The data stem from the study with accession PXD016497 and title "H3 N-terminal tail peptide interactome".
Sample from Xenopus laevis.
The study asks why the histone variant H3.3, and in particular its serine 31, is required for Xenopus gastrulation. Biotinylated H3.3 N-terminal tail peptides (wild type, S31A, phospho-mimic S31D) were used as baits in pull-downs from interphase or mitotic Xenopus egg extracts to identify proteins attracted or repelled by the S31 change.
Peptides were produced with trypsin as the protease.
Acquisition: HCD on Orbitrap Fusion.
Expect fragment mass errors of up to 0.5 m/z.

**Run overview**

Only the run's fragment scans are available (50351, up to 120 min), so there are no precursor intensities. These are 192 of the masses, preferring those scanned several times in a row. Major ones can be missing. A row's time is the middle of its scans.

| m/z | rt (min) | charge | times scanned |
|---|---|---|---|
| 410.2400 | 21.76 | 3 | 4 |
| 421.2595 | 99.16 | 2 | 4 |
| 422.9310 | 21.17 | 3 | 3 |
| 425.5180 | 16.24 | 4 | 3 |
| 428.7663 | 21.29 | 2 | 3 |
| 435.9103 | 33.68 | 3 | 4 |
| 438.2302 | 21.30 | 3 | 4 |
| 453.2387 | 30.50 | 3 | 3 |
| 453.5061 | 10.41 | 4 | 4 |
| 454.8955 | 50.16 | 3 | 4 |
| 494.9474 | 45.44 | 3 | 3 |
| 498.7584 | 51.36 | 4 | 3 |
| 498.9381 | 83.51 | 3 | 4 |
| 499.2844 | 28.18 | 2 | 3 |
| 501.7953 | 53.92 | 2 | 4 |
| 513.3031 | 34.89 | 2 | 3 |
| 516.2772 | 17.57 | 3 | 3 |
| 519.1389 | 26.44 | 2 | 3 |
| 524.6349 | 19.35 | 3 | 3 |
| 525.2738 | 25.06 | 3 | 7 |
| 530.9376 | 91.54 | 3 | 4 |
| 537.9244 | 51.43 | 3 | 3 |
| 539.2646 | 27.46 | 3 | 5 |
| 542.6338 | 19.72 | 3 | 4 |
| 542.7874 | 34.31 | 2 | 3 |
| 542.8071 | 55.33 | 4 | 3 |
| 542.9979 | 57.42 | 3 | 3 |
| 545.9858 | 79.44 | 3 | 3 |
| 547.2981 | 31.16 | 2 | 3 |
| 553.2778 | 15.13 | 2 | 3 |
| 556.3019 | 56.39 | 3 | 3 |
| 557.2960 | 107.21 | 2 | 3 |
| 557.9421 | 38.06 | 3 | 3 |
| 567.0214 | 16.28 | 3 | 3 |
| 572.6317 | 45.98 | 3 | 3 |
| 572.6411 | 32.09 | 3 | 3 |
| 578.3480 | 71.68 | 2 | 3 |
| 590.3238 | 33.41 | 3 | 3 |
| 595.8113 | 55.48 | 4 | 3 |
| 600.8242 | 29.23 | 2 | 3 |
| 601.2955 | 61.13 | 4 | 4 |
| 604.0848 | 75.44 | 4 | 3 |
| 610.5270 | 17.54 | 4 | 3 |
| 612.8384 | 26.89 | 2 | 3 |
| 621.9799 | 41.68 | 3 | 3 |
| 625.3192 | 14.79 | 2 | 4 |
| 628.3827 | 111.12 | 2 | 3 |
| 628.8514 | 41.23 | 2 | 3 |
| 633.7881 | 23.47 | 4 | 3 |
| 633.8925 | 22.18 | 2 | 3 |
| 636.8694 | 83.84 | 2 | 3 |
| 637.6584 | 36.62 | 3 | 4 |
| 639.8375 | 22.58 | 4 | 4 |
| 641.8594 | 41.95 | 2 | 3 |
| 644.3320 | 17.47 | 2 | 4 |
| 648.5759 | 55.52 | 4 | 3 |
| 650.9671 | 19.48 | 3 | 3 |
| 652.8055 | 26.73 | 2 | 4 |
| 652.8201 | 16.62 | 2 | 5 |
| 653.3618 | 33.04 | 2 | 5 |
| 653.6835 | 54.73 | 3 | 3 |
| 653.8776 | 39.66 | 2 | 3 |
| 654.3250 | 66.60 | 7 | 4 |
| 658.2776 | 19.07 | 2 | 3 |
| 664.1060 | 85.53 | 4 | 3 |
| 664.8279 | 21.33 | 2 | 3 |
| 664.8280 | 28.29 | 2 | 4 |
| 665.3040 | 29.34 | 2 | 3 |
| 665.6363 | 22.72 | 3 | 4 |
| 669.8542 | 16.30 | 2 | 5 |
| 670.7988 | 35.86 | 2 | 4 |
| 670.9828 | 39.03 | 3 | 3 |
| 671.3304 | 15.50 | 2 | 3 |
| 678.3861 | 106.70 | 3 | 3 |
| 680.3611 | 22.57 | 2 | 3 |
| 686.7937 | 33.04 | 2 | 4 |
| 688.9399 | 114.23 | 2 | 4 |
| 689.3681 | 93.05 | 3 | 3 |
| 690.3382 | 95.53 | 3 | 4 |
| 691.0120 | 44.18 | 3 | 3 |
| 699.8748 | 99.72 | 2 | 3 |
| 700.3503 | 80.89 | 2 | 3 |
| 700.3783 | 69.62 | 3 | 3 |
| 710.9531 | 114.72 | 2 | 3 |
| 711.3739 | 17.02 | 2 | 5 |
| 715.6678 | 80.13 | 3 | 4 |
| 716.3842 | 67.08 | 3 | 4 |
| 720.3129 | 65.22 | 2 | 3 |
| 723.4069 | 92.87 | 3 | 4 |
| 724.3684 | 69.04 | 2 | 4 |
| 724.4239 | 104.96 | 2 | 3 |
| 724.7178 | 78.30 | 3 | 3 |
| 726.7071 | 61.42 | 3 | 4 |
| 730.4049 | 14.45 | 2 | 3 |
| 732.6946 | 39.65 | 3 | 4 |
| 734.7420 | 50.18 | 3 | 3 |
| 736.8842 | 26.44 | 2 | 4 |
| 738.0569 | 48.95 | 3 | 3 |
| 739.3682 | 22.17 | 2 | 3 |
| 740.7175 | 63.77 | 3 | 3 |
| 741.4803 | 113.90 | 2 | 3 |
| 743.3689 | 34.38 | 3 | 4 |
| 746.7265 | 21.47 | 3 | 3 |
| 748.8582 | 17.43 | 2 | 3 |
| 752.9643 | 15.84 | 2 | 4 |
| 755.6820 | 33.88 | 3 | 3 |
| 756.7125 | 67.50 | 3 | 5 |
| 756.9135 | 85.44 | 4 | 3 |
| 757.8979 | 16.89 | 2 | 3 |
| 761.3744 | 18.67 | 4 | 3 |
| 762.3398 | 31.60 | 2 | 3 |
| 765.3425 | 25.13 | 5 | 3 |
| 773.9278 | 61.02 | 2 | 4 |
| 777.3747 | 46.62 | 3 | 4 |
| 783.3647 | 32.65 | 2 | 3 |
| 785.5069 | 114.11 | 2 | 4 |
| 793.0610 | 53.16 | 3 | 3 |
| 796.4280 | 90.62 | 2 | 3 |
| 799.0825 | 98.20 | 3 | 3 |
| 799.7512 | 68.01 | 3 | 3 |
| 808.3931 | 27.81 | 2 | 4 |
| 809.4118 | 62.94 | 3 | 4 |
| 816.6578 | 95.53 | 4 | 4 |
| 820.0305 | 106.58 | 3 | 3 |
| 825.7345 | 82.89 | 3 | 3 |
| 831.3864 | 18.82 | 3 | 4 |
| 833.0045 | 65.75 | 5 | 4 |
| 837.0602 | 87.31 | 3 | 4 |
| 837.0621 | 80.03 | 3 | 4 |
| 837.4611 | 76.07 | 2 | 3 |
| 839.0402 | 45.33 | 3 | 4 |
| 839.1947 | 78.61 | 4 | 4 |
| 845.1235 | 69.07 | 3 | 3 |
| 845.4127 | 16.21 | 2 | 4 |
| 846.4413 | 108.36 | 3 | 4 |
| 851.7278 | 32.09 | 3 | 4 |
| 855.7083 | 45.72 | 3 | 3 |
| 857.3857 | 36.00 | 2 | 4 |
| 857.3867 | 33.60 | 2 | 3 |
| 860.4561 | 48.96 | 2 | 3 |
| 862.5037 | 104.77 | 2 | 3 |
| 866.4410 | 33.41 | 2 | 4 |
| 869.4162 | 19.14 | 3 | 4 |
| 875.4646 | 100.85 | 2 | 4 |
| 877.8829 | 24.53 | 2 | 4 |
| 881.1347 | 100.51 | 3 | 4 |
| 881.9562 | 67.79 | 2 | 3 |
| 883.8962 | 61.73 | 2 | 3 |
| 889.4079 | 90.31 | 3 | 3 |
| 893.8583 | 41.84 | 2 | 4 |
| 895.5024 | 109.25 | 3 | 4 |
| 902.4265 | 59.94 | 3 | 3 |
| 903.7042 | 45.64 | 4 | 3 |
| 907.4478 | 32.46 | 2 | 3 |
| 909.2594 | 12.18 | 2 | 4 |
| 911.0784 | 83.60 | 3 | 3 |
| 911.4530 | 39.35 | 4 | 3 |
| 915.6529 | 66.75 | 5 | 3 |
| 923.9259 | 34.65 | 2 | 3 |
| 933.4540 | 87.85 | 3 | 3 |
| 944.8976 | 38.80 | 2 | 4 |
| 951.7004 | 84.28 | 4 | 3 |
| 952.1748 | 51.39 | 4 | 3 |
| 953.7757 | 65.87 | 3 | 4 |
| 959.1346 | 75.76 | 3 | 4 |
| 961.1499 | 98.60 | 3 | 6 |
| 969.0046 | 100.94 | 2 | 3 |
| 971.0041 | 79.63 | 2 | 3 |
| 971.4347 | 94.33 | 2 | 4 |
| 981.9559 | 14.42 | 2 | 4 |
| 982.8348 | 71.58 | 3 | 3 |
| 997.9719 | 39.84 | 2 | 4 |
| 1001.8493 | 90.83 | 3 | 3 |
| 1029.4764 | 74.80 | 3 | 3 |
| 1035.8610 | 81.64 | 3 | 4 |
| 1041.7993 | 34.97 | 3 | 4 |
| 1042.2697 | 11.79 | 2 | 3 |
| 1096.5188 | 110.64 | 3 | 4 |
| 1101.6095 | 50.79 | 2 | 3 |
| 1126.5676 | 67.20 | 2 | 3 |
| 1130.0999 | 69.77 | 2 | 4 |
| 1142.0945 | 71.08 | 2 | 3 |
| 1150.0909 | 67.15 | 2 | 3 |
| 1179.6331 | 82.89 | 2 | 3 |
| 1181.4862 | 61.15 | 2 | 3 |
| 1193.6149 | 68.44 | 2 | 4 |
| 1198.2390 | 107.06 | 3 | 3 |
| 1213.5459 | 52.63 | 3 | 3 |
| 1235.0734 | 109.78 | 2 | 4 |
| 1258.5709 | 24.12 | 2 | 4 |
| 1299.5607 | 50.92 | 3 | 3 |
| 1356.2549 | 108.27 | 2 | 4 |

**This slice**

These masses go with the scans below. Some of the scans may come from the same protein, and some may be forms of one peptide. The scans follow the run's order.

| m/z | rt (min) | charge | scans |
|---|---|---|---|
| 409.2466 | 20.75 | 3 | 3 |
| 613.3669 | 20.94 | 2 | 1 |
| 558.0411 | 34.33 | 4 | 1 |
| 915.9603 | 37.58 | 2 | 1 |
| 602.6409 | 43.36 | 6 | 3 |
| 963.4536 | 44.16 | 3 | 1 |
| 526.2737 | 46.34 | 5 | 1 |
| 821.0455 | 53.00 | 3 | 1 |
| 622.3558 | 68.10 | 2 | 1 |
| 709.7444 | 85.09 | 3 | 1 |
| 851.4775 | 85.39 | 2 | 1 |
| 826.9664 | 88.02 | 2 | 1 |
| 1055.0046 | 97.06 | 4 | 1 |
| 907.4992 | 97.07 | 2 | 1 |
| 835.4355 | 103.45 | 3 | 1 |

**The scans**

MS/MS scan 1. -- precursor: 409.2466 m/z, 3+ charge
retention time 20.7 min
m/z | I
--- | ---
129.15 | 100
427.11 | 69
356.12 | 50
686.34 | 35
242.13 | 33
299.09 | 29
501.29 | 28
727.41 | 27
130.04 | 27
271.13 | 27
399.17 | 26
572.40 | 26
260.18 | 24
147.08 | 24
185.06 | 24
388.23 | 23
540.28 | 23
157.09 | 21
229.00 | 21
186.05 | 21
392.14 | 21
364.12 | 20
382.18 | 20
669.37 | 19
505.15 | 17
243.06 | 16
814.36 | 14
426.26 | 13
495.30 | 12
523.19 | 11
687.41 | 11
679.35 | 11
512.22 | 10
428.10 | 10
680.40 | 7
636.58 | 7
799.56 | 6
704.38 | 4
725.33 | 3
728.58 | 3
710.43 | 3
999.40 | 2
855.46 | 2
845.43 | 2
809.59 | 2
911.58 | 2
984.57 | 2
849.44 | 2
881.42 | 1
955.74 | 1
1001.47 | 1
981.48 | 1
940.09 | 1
Assignments: y1-H2O = 129.15, y1 = 147.08, a2 = 157.09, b2 = 185.06, b3 = 242.13, y2 = 260.18, b6(2+) = 271.13, b4 = 356.12, y3 = 388.23, a5 = 399.17, b5 = 427.11, b5 M+1 = 428.10, y4 = 501.29, b6-NH3 = 523.19, b6 or b11(2+) = 540.28, y5 = 572.40, y6-NH3 = 669.37, y6 = 686.34, y6 M+1 = 687.41, b8 = 725.33, y7 = 799.56, y9 = 984.57
Peptide: PSGNALNALKLK [0.99]

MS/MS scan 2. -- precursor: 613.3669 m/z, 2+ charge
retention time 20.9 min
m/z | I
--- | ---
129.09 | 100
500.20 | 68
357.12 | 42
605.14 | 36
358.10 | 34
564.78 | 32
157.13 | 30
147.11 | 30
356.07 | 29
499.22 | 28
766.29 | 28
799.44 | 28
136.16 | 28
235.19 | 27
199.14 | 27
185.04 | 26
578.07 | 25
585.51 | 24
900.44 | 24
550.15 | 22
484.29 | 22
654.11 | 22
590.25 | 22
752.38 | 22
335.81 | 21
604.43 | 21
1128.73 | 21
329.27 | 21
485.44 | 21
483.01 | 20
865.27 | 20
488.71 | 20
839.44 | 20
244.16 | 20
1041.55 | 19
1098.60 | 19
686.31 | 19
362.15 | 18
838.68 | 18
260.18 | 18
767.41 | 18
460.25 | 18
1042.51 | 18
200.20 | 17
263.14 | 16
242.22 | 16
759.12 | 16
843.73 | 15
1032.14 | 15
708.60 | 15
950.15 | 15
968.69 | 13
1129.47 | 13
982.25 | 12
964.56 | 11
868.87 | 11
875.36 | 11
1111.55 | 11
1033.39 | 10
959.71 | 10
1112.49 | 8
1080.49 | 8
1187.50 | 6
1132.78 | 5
Same neutral mass as scan 1, in a different charge state and at about the same time. Recurring here: scan 1's b2, b4, y1, y2, y6 and y7.
Assignments: y1-H2O = 129.09, y1 = 147.11, a2 = 157.13, b2 = 185.04, y2 = 260.18, b4 = 356.07, y4-NH3 = 484.29, y11(2+) = 564.78, prec-H2O(2+) = 604.43, prec-NH3(2+) = 605.14, b7 = 654.11, y6 = 686.31, y7 = 799.44, y10 = 1041.55, y11-NH3 = 1111.55, y11-NH3 M+1 = 1112.49, y11 = 1128.73
Peptide: PSGNALNALKLK [0.99]

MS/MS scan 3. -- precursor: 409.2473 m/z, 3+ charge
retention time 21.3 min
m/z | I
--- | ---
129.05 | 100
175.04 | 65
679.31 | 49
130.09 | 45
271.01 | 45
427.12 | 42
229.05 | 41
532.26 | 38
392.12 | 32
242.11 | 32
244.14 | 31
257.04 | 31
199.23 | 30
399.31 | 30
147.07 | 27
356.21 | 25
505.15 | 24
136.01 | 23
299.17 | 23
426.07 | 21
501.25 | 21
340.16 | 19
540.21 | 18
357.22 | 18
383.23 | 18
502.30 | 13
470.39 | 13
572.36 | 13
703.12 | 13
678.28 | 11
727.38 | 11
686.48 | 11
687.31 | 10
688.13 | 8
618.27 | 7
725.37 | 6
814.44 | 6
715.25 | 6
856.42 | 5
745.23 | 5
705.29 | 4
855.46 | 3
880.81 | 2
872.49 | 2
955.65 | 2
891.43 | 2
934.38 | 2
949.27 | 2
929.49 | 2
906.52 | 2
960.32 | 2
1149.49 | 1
The same neutral mass as scan 2, in a different charge state and at about the same time. The peaks in common include scan 2's b4, y1 and y6.
Assignments: y1-H2O = 129.05, y1 = 147.07, b3 = 242.11, b6(2+) = 271.01, b4 = 356.21, b5 = 427.12, y4 = 501.25, b6 = 540.21, y5 = 572.36, y6 = 686.48, b8 = 725.37
Peptide: PSGNALNALKLK [0.98]

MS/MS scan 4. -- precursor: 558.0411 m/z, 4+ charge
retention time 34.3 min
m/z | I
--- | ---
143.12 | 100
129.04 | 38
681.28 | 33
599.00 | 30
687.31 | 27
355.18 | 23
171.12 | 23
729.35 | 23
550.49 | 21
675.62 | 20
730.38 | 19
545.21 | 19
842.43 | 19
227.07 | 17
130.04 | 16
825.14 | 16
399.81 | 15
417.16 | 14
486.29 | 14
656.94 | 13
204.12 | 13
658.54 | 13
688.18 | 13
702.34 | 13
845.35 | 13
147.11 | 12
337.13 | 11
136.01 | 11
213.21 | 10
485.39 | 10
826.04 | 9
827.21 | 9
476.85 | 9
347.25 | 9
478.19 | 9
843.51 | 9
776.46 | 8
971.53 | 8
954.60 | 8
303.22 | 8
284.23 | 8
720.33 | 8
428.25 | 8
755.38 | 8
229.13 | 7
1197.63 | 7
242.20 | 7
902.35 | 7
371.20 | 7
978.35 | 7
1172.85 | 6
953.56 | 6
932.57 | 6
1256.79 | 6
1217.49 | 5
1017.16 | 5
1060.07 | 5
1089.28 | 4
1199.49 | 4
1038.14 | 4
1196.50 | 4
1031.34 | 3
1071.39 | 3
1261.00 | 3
Assignments: y1-H2O = 129.04, a2 = 143.12, y1 = 147.11, b2 = 171.12, y2 = 204.12, y3 = 303.22, y11(3+) = 399.81, y4 = 417.16, y5 = 545.21, y10(2+) = 550.49, y11(2+) = 599.00, y6 = 658.54, y18-H2O(3+) = 681.28, y18(3+) = 687.31, y7 = 729.35, y8 = 842.43, y8 M+1 = 843.51, b8 = 932.57, y9-NH3 = 953.56, y11 = 1196.50
Peptide: AVEEEDKMTPEQLAIKNVGK [0.99]

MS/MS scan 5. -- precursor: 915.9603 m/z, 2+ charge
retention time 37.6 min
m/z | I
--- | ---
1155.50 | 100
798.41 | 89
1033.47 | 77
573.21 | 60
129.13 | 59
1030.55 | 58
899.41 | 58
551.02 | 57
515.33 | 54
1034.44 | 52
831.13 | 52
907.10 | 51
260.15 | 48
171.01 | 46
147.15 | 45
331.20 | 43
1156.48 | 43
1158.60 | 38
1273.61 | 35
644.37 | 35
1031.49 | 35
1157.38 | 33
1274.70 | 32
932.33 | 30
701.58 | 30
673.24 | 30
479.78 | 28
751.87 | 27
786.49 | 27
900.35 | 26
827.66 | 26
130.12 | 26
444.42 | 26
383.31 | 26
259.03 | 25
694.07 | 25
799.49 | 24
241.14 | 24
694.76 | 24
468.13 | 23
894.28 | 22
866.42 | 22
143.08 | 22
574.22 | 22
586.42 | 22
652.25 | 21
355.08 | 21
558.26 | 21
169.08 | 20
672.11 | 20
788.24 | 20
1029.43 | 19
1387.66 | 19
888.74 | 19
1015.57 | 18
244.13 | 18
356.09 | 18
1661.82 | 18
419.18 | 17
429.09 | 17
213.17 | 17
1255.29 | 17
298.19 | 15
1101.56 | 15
Compared with scan 4, the neutral mass is about 398.23 Da lighter. The peaks in common include scan 4's b2, b8 and y1. Shifted by that mass: that scan's y6 to 260.15 (y2 here), y7 to 331.20 (y3 here), y8 to 444.42 (y4 here), y11 to 798.41 (y7 here).
Assignments: y1-H2O = 129.13, a2 = 143.08, y1 = 147.15, b2 = 171.01, y2 = 260.15, y3 = 331.20, b4 = 429.09, y4 = 444.42, b5 = 558.26, b6 = 673.24, b14(2+) = 786.49, y7 = 798.41, y7 M+1 = 799.49, y14(2+) = 831.13, y8 = 899.41, y8 M+1 = 900.35, prec-H2O(2+) = 907.10, b8 = 932.33, y9 = 1030.55, y9 M+1 = 1031.49, b9 = 1033.47, b9 M+1 = 1034.44, y10 = 1158.60, y11 = 1273.61, y11 M+1 = 1274.70, b12 = 1387.66
Peptide: AVEEEDKMTPEQLAIK [0.99]

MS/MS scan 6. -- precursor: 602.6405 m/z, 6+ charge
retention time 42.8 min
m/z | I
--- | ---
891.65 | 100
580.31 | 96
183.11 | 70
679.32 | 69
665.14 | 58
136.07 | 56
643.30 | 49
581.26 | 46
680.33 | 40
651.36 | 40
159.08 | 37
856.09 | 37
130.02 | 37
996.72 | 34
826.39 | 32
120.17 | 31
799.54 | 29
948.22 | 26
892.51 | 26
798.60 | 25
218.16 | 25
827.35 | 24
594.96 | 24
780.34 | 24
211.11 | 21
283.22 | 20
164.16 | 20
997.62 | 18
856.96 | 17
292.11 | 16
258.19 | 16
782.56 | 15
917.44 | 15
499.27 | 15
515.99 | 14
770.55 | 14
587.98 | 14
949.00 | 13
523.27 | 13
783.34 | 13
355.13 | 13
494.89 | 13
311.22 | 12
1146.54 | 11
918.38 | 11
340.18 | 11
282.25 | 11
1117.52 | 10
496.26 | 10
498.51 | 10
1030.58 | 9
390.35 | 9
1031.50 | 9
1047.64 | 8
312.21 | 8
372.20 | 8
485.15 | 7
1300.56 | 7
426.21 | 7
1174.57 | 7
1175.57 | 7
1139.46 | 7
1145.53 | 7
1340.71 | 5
Assignments: imm F = 120.17, imm Y = 136.07, b3(2+) = 159.08, y8(2+) = 496.26, b10(2+) = 594.96, b11(2+) = 651.36, b7-H2O = 782.56, y15(2+) = 891.65, y20-H2O(2+) = 1145.53, b23-H2O(2+) = 1300.56
Peptide: NSDLIRTMEQINLALNEGSYNIQFNELAIER at M+2 [0.50]; or none of these [0.50]

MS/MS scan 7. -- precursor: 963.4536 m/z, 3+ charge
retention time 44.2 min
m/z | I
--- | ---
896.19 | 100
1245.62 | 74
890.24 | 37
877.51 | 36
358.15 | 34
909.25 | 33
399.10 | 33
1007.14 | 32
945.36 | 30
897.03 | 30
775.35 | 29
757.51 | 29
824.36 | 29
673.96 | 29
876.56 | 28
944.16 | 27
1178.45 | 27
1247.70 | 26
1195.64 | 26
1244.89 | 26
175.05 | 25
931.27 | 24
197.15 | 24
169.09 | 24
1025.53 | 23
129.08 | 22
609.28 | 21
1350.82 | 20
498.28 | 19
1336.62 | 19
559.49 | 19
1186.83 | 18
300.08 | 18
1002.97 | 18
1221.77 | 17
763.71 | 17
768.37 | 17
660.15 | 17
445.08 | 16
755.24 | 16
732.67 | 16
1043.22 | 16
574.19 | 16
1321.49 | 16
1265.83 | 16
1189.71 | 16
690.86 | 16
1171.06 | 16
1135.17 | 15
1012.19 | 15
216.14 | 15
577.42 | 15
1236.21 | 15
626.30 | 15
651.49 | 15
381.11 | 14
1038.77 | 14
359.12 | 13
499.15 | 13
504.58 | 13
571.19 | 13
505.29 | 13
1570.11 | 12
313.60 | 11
Assignments: y1-H2O = 129.08, a2 = 175.05, b3 = 300.08, y3 = 358.15, b4-H2O = 381.11, b4 = 399.10, y4 = 445.08, b5 = 498.28, y6 = 660.15, y20(3+) = 768.37, y14-H2O(2+) = 775.35, b15-H2O(2+) or y22-H2O(3+) = 824.36, y16(2+) = 877.51, y24(3+) = 896.19, y21(2+) = 1195.64, y22-H2O(2+) = 1236.21, y22(2+) = 1244.89, b23(2+) = 1265.83
Peptide: SDPVVSYRETVSEESSQMCLSKSPNK at M+1 [0.90]

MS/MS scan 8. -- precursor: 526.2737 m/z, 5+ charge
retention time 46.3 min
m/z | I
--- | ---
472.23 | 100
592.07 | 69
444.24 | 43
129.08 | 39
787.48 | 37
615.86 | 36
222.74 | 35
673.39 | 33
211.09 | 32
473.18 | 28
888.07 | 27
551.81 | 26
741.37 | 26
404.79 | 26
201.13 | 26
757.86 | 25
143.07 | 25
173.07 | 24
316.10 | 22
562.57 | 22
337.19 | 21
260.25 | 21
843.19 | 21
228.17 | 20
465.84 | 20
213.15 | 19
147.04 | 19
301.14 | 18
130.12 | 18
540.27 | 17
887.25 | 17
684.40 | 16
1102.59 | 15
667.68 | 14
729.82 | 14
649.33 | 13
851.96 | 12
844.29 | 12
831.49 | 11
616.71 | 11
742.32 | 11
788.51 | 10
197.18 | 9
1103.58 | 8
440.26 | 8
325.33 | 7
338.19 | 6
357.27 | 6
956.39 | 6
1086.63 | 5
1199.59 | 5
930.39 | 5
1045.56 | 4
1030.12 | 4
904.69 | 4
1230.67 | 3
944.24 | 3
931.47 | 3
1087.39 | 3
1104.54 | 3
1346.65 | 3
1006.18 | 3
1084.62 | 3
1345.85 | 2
Assignments: y1-H2O = 129.08, y1 = 147.04, b2-NH3 = 211.09, b2 = 228.17, y2 = 260.25, b3 = 325.33, y5(2+) = 337.19, a4 = 444.24, y8(2+) = 465.84, b4 = 472.23, b4 M+1 = 473.18, y10(2+) = 551.81, y16(3+) = 592.07, y11(2+) = 615.86, y5 = 673.39, b6 = 684.40, y13(2+) = 729.82, b7 = 741.37, b7 M+1 = 742.32, y14(2+) = 787.48, y7 = 831.49, y15(2+) = 851.96, y8 = 930.39, y8 M+1 = 931.47, y17(2+) = 944.24, y19(2+) = 1030.12, y9 = 1045.56, y10-H2O = 1084.62, y10 = 1102.59, y10 M+1 = 1103.58, y11 = 1230.67, y12 = 1345.85
Peptide: ARPFPDGLAEDIDKGDVSARQELK [0.99]

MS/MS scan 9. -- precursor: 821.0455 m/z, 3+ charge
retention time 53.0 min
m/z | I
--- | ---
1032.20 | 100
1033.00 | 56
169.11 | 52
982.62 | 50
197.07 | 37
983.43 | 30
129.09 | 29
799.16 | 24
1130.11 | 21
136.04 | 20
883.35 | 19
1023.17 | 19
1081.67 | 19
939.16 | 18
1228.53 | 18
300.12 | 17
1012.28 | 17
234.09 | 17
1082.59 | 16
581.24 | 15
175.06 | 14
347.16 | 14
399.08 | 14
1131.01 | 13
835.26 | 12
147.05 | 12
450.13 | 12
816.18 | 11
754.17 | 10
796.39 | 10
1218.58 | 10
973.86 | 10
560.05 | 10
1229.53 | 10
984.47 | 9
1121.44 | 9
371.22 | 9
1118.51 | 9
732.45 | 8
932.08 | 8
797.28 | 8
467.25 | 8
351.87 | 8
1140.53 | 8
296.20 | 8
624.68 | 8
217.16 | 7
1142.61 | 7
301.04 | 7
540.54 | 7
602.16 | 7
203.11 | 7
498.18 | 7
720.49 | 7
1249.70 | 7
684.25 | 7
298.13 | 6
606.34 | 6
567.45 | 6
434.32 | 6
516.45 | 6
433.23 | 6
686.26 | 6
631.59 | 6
Assignments: y1-H2O = 129.09, imm Y = 136.04, y1 = 147.05, a2 = 175.06, b2 = 203.11, y2-NH3 = 217.16, y2 = 234.09, b3 = 300.12, y3 = 347.16, b4 = 399.08, y4 = 450.13, b5 = 498.18, y5 = 581.24, y7 = 796.39, y8 = 883.35, b17-H2O(2+) = 932.08, y16(2+) = 939.16, y17(2+) = 982.62, y9 = 1012.28, y18(2+) = 1032.20, y19(2+) = 1081.67, y20(2+) = 1130.11, y11 = 1228.53, y11 M+1 = 1229.53
Peptide: SDPVVSYRETVSEESSQMCLSK [0.99]

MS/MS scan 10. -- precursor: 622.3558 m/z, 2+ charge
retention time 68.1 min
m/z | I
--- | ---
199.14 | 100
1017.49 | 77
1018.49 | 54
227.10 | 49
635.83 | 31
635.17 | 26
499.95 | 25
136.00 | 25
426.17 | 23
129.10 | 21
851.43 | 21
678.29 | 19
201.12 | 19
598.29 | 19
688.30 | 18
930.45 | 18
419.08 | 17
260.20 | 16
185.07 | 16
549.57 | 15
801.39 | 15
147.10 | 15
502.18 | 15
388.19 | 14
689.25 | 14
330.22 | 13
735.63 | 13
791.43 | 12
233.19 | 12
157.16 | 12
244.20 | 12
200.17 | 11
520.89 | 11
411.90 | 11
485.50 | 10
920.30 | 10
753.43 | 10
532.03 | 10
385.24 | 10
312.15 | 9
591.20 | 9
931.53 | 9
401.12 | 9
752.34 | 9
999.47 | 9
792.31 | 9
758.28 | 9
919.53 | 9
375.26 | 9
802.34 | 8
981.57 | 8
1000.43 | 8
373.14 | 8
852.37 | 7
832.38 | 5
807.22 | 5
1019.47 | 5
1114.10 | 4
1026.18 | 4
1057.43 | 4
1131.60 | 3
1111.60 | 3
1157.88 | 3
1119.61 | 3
Assignments: y1-H2O = 129.10, y1 = 147.10, a2 = 199.14, b2 = 227.10, y2 = 260.20, y4 = 388.19, y7(2+) = 401.12, y5 = 502.18, y6 = 688.30, y7 = 801.39, y7 M+1 = 802.34, y8 = 930.45, y8 M+1 = 931.53, y9-H2O = 999.47, y9 = 1017.49, y9 M+1 = 1018.49
Peptide: LISELWNAGIK [0.99]

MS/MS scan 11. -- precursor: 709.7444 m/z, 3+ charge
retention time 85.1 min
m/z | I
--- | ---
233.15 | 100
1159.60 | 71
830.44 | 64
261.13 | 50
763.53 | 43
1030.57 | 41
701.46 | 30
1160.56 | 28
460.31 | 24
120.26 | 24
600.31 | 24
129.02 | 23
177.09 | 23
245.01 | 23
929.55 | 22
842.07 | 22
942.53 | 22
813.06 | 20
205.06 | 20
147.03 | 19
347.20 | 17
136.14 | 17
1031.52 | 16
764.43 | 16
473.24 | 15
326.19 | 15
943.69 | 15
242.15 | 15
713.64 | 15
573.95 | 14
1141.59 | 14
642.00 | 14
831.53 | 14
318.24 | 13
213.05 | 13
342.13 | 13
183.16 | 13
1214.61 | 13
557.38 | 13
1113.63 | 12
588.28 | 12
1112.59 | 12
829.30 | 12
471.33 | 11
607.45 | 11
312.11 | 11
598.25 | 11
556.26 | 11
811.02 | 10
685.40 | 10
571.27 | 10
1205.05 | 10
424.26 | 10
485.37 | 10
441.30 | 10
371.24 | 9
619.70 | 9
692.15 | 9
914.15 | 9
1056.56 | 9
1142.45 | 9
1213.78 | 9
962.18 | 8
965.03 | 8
Assignments: y1-H2O = 129.02, y1 = 147.03, a2 = 177.09, b2 = 205.06, b3 = 318.24, y6 = 600.31, y12(2+) = 607.45, y20(3+) = 642.00, y14(2+) = 685.40, b7 = 701.46, y16(2+) = 763.53, y17(2+) or b17(2+) = 813.06, y9 = 942.53, y9 M+1 = 943.69, y20(2+) = 962.18, y11 = 1112.59, y12 = 1213.78
Peptide: GFLQGVVGGVTGIITKPVEGAK [0.99]

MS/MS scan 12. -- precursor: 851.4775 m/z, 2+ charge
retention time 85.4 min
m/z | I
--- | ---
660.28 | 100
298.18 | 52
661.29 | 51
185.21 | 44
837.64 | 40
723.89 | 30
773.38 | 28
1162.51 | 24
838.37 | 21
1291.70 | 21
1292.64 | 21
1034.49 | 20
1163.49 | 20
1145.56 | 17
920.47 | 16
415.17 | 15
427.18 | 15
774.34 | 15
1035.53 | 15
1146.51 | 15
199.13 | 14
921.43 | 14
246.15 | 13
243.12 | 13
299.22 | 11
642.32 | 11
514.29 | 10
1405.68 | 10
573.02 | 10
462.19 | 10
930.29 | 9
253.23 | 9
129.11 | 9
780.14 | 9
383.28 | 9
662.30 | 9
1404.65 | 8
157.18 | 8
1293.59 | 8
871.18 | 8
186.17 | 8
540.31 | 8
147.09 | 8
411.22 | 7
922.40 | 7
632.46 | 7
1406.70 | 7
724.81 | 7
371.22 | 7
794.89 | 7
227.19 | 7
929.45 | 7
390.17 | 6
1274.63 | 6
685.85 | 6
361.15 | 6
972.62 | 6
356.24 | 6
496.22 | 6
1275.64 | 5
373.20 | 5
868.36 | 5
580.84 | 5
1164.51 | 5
Assignments: y1-H2O = 129.11, y1 = 147.09, a2 = 157.18, b2 = 185.21, y2 = 246.15, b3 = 298.18, y3 = 361.15, a4 = 383.28, b4 = 411.22, y4 = 462.19, b5 = 540.31, y6-H2O = 642.32, y6 = 660.28, y6 M+1 = 661.29, y7 = 773.38, y7 M+1 = 774.34, y14(2+) = 794.89, y8 = 920.47, b8 = 929.45, y9 = 1034.49, y9 M+1 = 1035.53, y10-NH3 = 1145.56, y10-NH3 M+1 = 1146.51, y10 = 1162.51, y10 M+1 = 1163.49, y11-NH3 = 1274.63, y11-NH3 M+1 = 1275.64, y11 = 1291.70, y11 M+1 = 1292.64, y12 = 1404.65
Peptide: LALLEQNFLPTTDVK [0.99]

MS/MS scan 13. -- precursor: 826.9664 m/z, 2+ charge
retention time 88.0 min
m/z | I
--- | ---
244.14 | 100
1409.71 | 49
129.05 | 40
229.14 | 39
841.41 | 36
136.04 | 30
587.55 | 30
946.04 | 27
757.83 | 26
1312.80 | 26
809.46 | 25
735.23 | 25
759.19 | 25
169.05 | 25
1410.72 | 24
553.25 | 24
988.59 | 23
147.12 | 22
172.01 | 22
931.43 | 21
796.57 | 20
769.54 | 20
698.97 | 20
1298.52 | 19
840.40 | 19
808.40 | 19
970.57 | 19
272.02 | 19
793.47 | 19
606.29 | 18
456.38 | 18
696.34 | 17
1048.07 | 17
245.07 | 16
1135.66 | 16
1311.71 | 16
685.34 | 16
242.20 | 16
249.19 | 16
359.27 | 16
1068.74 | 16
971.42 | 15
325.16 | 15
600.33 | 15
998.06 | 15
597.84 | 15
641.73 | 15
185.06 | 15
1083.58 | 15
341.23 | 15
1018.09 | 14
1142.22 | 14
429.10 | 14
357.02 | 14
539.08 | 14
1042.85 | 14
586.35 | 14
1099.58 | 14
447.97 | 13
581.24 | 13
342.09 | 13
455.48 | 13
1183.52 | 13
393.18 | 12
Assignments: y1-H2O = 129.05, y1 = 147.12, b2 = 172.01, b3 = 229.14, y2 = 244.14, b4-NH3 = 325.16, y3 = 359.27, a5 = 429.10, b6-NH3 = 553.25, y5 = 600.33, y7 = 841.41, y8 = 970.57, y9 = 1083.58, y11 = 1311.71, b13 = 1409.71, b13 M+1 = 1410.72
Peptide: NGGLDLIEQLIKDPK [0.99]

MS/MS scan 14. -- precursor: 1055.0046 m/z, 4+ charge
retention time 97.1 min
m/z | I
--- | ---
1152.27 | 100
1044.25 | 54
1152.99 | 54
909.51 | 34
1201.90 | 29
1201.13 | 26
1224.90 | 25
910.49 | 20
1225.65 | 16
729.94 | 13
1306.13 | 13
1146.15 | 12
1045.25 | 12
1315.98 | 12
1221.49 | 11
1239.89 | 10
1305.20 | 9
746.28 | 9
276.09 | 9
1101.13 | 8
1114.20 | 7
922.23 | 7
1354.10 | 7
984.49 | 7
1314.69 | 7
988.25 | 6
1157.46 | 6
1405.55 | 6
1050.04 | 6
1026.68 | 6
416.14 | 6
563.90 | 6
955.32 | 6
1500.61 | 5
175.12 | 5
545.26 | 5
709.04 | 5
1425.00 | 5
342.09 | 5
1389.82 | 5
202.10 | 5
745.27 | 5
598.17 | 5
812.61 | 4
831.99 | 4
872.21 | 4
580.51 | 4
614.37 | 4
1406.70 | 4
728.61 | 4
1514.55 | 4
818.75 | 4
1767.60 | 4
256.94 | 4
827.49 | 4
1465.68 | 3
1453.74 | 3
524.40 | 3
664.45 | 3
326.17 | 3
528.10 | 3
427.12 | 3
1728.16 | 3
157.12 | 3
Assignments: y1-H2O = 157.12, y1 = 175.12, b2 = 202.10, y2 = 276.09, b4-H2O = 342.09, b6 = 545.26, b7-H2O = 598.17, y13(2+) = 729.94, b8-H2O = 745.27, b8-NH3 = 746.28, y16(2+) = 909.51, b10 = 988.25, y19(2+) = 1044.25, b20(2+) = 1114.20, y30-H2O(3+) = 1146.15, y30(3+) = 1152.27, y31(3+) = 1201.13, y22(2+) = 1221.49, y32(3+) = 1224.90, y11-H2O = 1225.65, b23-H2O(2+) = 1239.89, y23-H2O(2+) or y35(3+) = 1305.20
Peptide: SNTGGQAFPQCVFDHWQILPGDPFDNTTRPSQVVAETR at M+1 [0.70]; or SNTGGQAFPQCVFDHWQILPGDPFDN[Deamidated]TTRPSQVVAETR [0.10]; or none of these [0.20]
The extra dalton could be deamidation or an isotope peak.

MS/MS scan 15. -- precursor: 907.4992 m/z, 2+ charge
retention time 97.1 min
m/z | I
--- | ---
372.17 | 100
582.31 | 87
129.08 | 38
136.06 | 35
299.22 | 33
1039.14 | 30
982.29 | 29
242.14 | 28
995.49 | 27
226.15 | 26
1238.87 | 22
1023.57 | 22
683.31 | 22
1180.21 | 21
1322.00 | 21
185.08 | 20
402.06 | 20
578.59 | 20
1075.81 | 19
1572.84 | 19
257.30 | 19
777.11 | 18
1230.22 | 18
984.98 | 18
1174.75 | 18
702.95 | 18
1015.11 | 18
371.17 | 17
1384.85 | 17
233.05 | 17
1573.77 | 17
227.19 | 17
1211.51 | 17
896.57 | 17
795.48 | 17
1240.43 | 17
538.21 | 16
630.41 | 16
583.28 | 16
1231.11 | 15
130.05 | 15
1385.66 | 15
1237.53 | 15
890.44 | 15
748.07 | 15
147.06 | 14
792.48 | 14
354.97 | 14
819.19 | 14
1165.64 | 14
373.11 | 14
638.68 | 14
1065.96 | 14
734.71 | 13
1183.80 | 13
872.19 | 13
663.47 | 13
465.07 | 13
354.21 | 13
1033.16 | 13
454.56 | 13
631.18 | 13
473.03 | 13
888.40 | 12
Assignments: y1-H2O = 129.08, y1 = 147.06, b2 = 242.14, b3 = 299.22, y3-H2O = 354.21, y3 = 372.17, y3 M+1 = 373.11, y5 = 582.31, y5 M+1 = 583.28, a8 = 890.44, y8 = 896.57, y9 = 995.49, y12 = 1384.85, y12 M+1 = 1385.66, y14 = 1572.84, y14 M+1 = 1573.77
Peptide: IQGMFELVNSIPLPQK [0.99]

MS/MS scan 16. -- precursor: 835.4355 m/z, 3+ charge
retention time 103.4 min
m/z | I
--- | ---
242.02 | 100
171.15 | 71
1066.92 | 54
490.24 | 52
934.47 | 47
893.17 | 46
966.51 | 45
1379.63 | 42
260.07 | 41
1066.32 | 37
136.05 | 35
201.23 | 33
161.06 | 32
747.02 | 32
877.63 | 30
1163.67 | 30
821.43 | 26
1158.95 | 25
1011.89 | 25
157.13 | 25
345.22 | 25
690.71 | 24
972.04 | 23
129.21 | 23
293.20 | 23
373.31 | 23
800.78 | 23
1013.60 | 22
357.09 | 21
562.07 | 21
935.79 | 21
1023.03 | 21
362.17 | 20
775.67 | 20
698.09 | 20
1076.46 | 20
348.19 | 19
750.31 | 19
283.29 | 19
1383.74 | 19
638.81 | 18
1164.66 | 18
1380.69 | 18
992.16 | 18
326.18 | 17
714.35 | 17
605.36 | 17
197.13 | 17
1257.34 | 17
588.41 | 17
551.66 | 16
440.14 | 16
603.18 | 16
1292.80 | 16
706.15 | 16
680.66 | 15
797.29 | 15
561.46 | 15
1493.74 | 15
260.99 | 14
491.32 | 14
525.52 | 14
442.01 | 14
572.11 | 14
Assignments: imm Y = 136.05, a2 = 161.06, b3-H2O = 242.02, b3 = 260.07, y3-NH3 or a4 = 345.22, y3 = 362.17, b4 = 373.31, y4 = 490.24, y4 M+1 = 491.32, y9(2+) = 525.52, y5 = 603.18, y12(2+) = 690.71, y13(2+) = 747.02, y6 = 750.31, y7 = 821.43, y15(2+) = 893.17, y8 = 934.47, y16(2+) = 966.51, y17(2+) = 1023.03, y18(2+) = 1066.92, y20(2+) = 1158.95, y10 = 1163.67, y10 M+1 = 1164.66, y12 = 1379.63, y12 M+1 = 1380.69
Peptide: STAISLFYELSENDLAFIKQSK [0.99]

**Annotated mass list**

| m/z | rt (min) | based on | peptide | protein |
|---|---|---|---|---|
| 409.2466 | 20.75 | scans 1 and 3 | PSGNALNALKLK | ckb.S |
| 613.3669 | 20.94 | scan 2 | PSGNALNALKLK | ckb.S |
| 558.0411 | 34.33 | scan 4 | AVEEEDKMTPEQLAIKNVGK | 26S proteasome non-ATPase regulatory subunit 14 (A0A974BUX2) |
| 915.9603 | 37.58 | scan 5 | AVEEEDKMTPEQLAIK | 26S proteasome non-ATPase regulatory subunit 14 (A0A974BUX2) |
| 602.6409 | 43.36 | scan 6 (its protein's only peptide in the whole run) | NSDLIRTMEQINLALNEGSYNIQFNELAIER at M+2 (only a guess) | a variant or close relative of Elongation factor-like 1 (A0A974DCN9), if the peptide is right (rests on one peptide) |
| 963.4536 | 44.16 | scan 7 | SDPVVSYRETVSEESSQMCLSKSPNK at M+1 | eef2.1.L |
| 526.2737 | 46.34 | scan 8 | ARPFPDGLAEDIDKGDVSARQELK | eef2.1.L |
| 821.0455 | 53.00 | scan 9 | SDPVVSYRETVSEESSQMCLSK | eef2.1.L |
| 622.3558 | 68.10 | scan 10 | LISELWNAGIK | hars2.L |
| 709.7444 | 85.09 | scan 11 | GFLQGVVGGVTGIITKPVEGAK | vps13c.L |
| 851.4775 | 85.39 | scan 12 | LALLEQNFLPTTDVK | psmd8.L |
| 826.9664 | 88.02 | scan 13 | NGGLDLIEQLIKDPK | hars2.L |
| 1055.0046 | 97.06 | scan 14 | SNTGGQAFPQCVFDHWQILPGDPFDNTTRPSQVVAETR at M+1 (uncertain) | eef2.1.L, if the peptide is right |
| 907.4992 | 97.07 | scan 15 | IQGMFELVNSIPLPQK | vps13c.L |
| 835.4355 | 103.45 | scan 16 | STAISLFYELSENDLAFIKQSK | eef2.1.L |

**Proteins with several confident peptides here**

- Scans 4 and 5: 2 peptides of 26S proteasome non-ATPase regulatory subunit 14 (XELAEV_18044622mg, A0A974BUX2). These scans cover residues 258-277 of its 310 residues.
- Scans 7, 8, 9 and 16: 4 peptides of Elongation factor 2 (eef2.1.L, Q7ZXP8). These scans cover residues 72-93, 573-598 and 606-629 of its 858 residues. Scan 14 may belong here too.
- Scans 10 and 13: 2 peptides of histidine--tRNA ligase (hars2.L, A0A1L8GX00). These scans cover residues 293-307 and 452-462 of its 530 residues.
- Scans 11 and 15: 2 peptides of Vacuolar protein sorting-associated protein 13C isoform X1 (vps13c.L, A0A8J1MMF3). These scans cover residues 822-837 and 3538-3559 of its 3768 residues.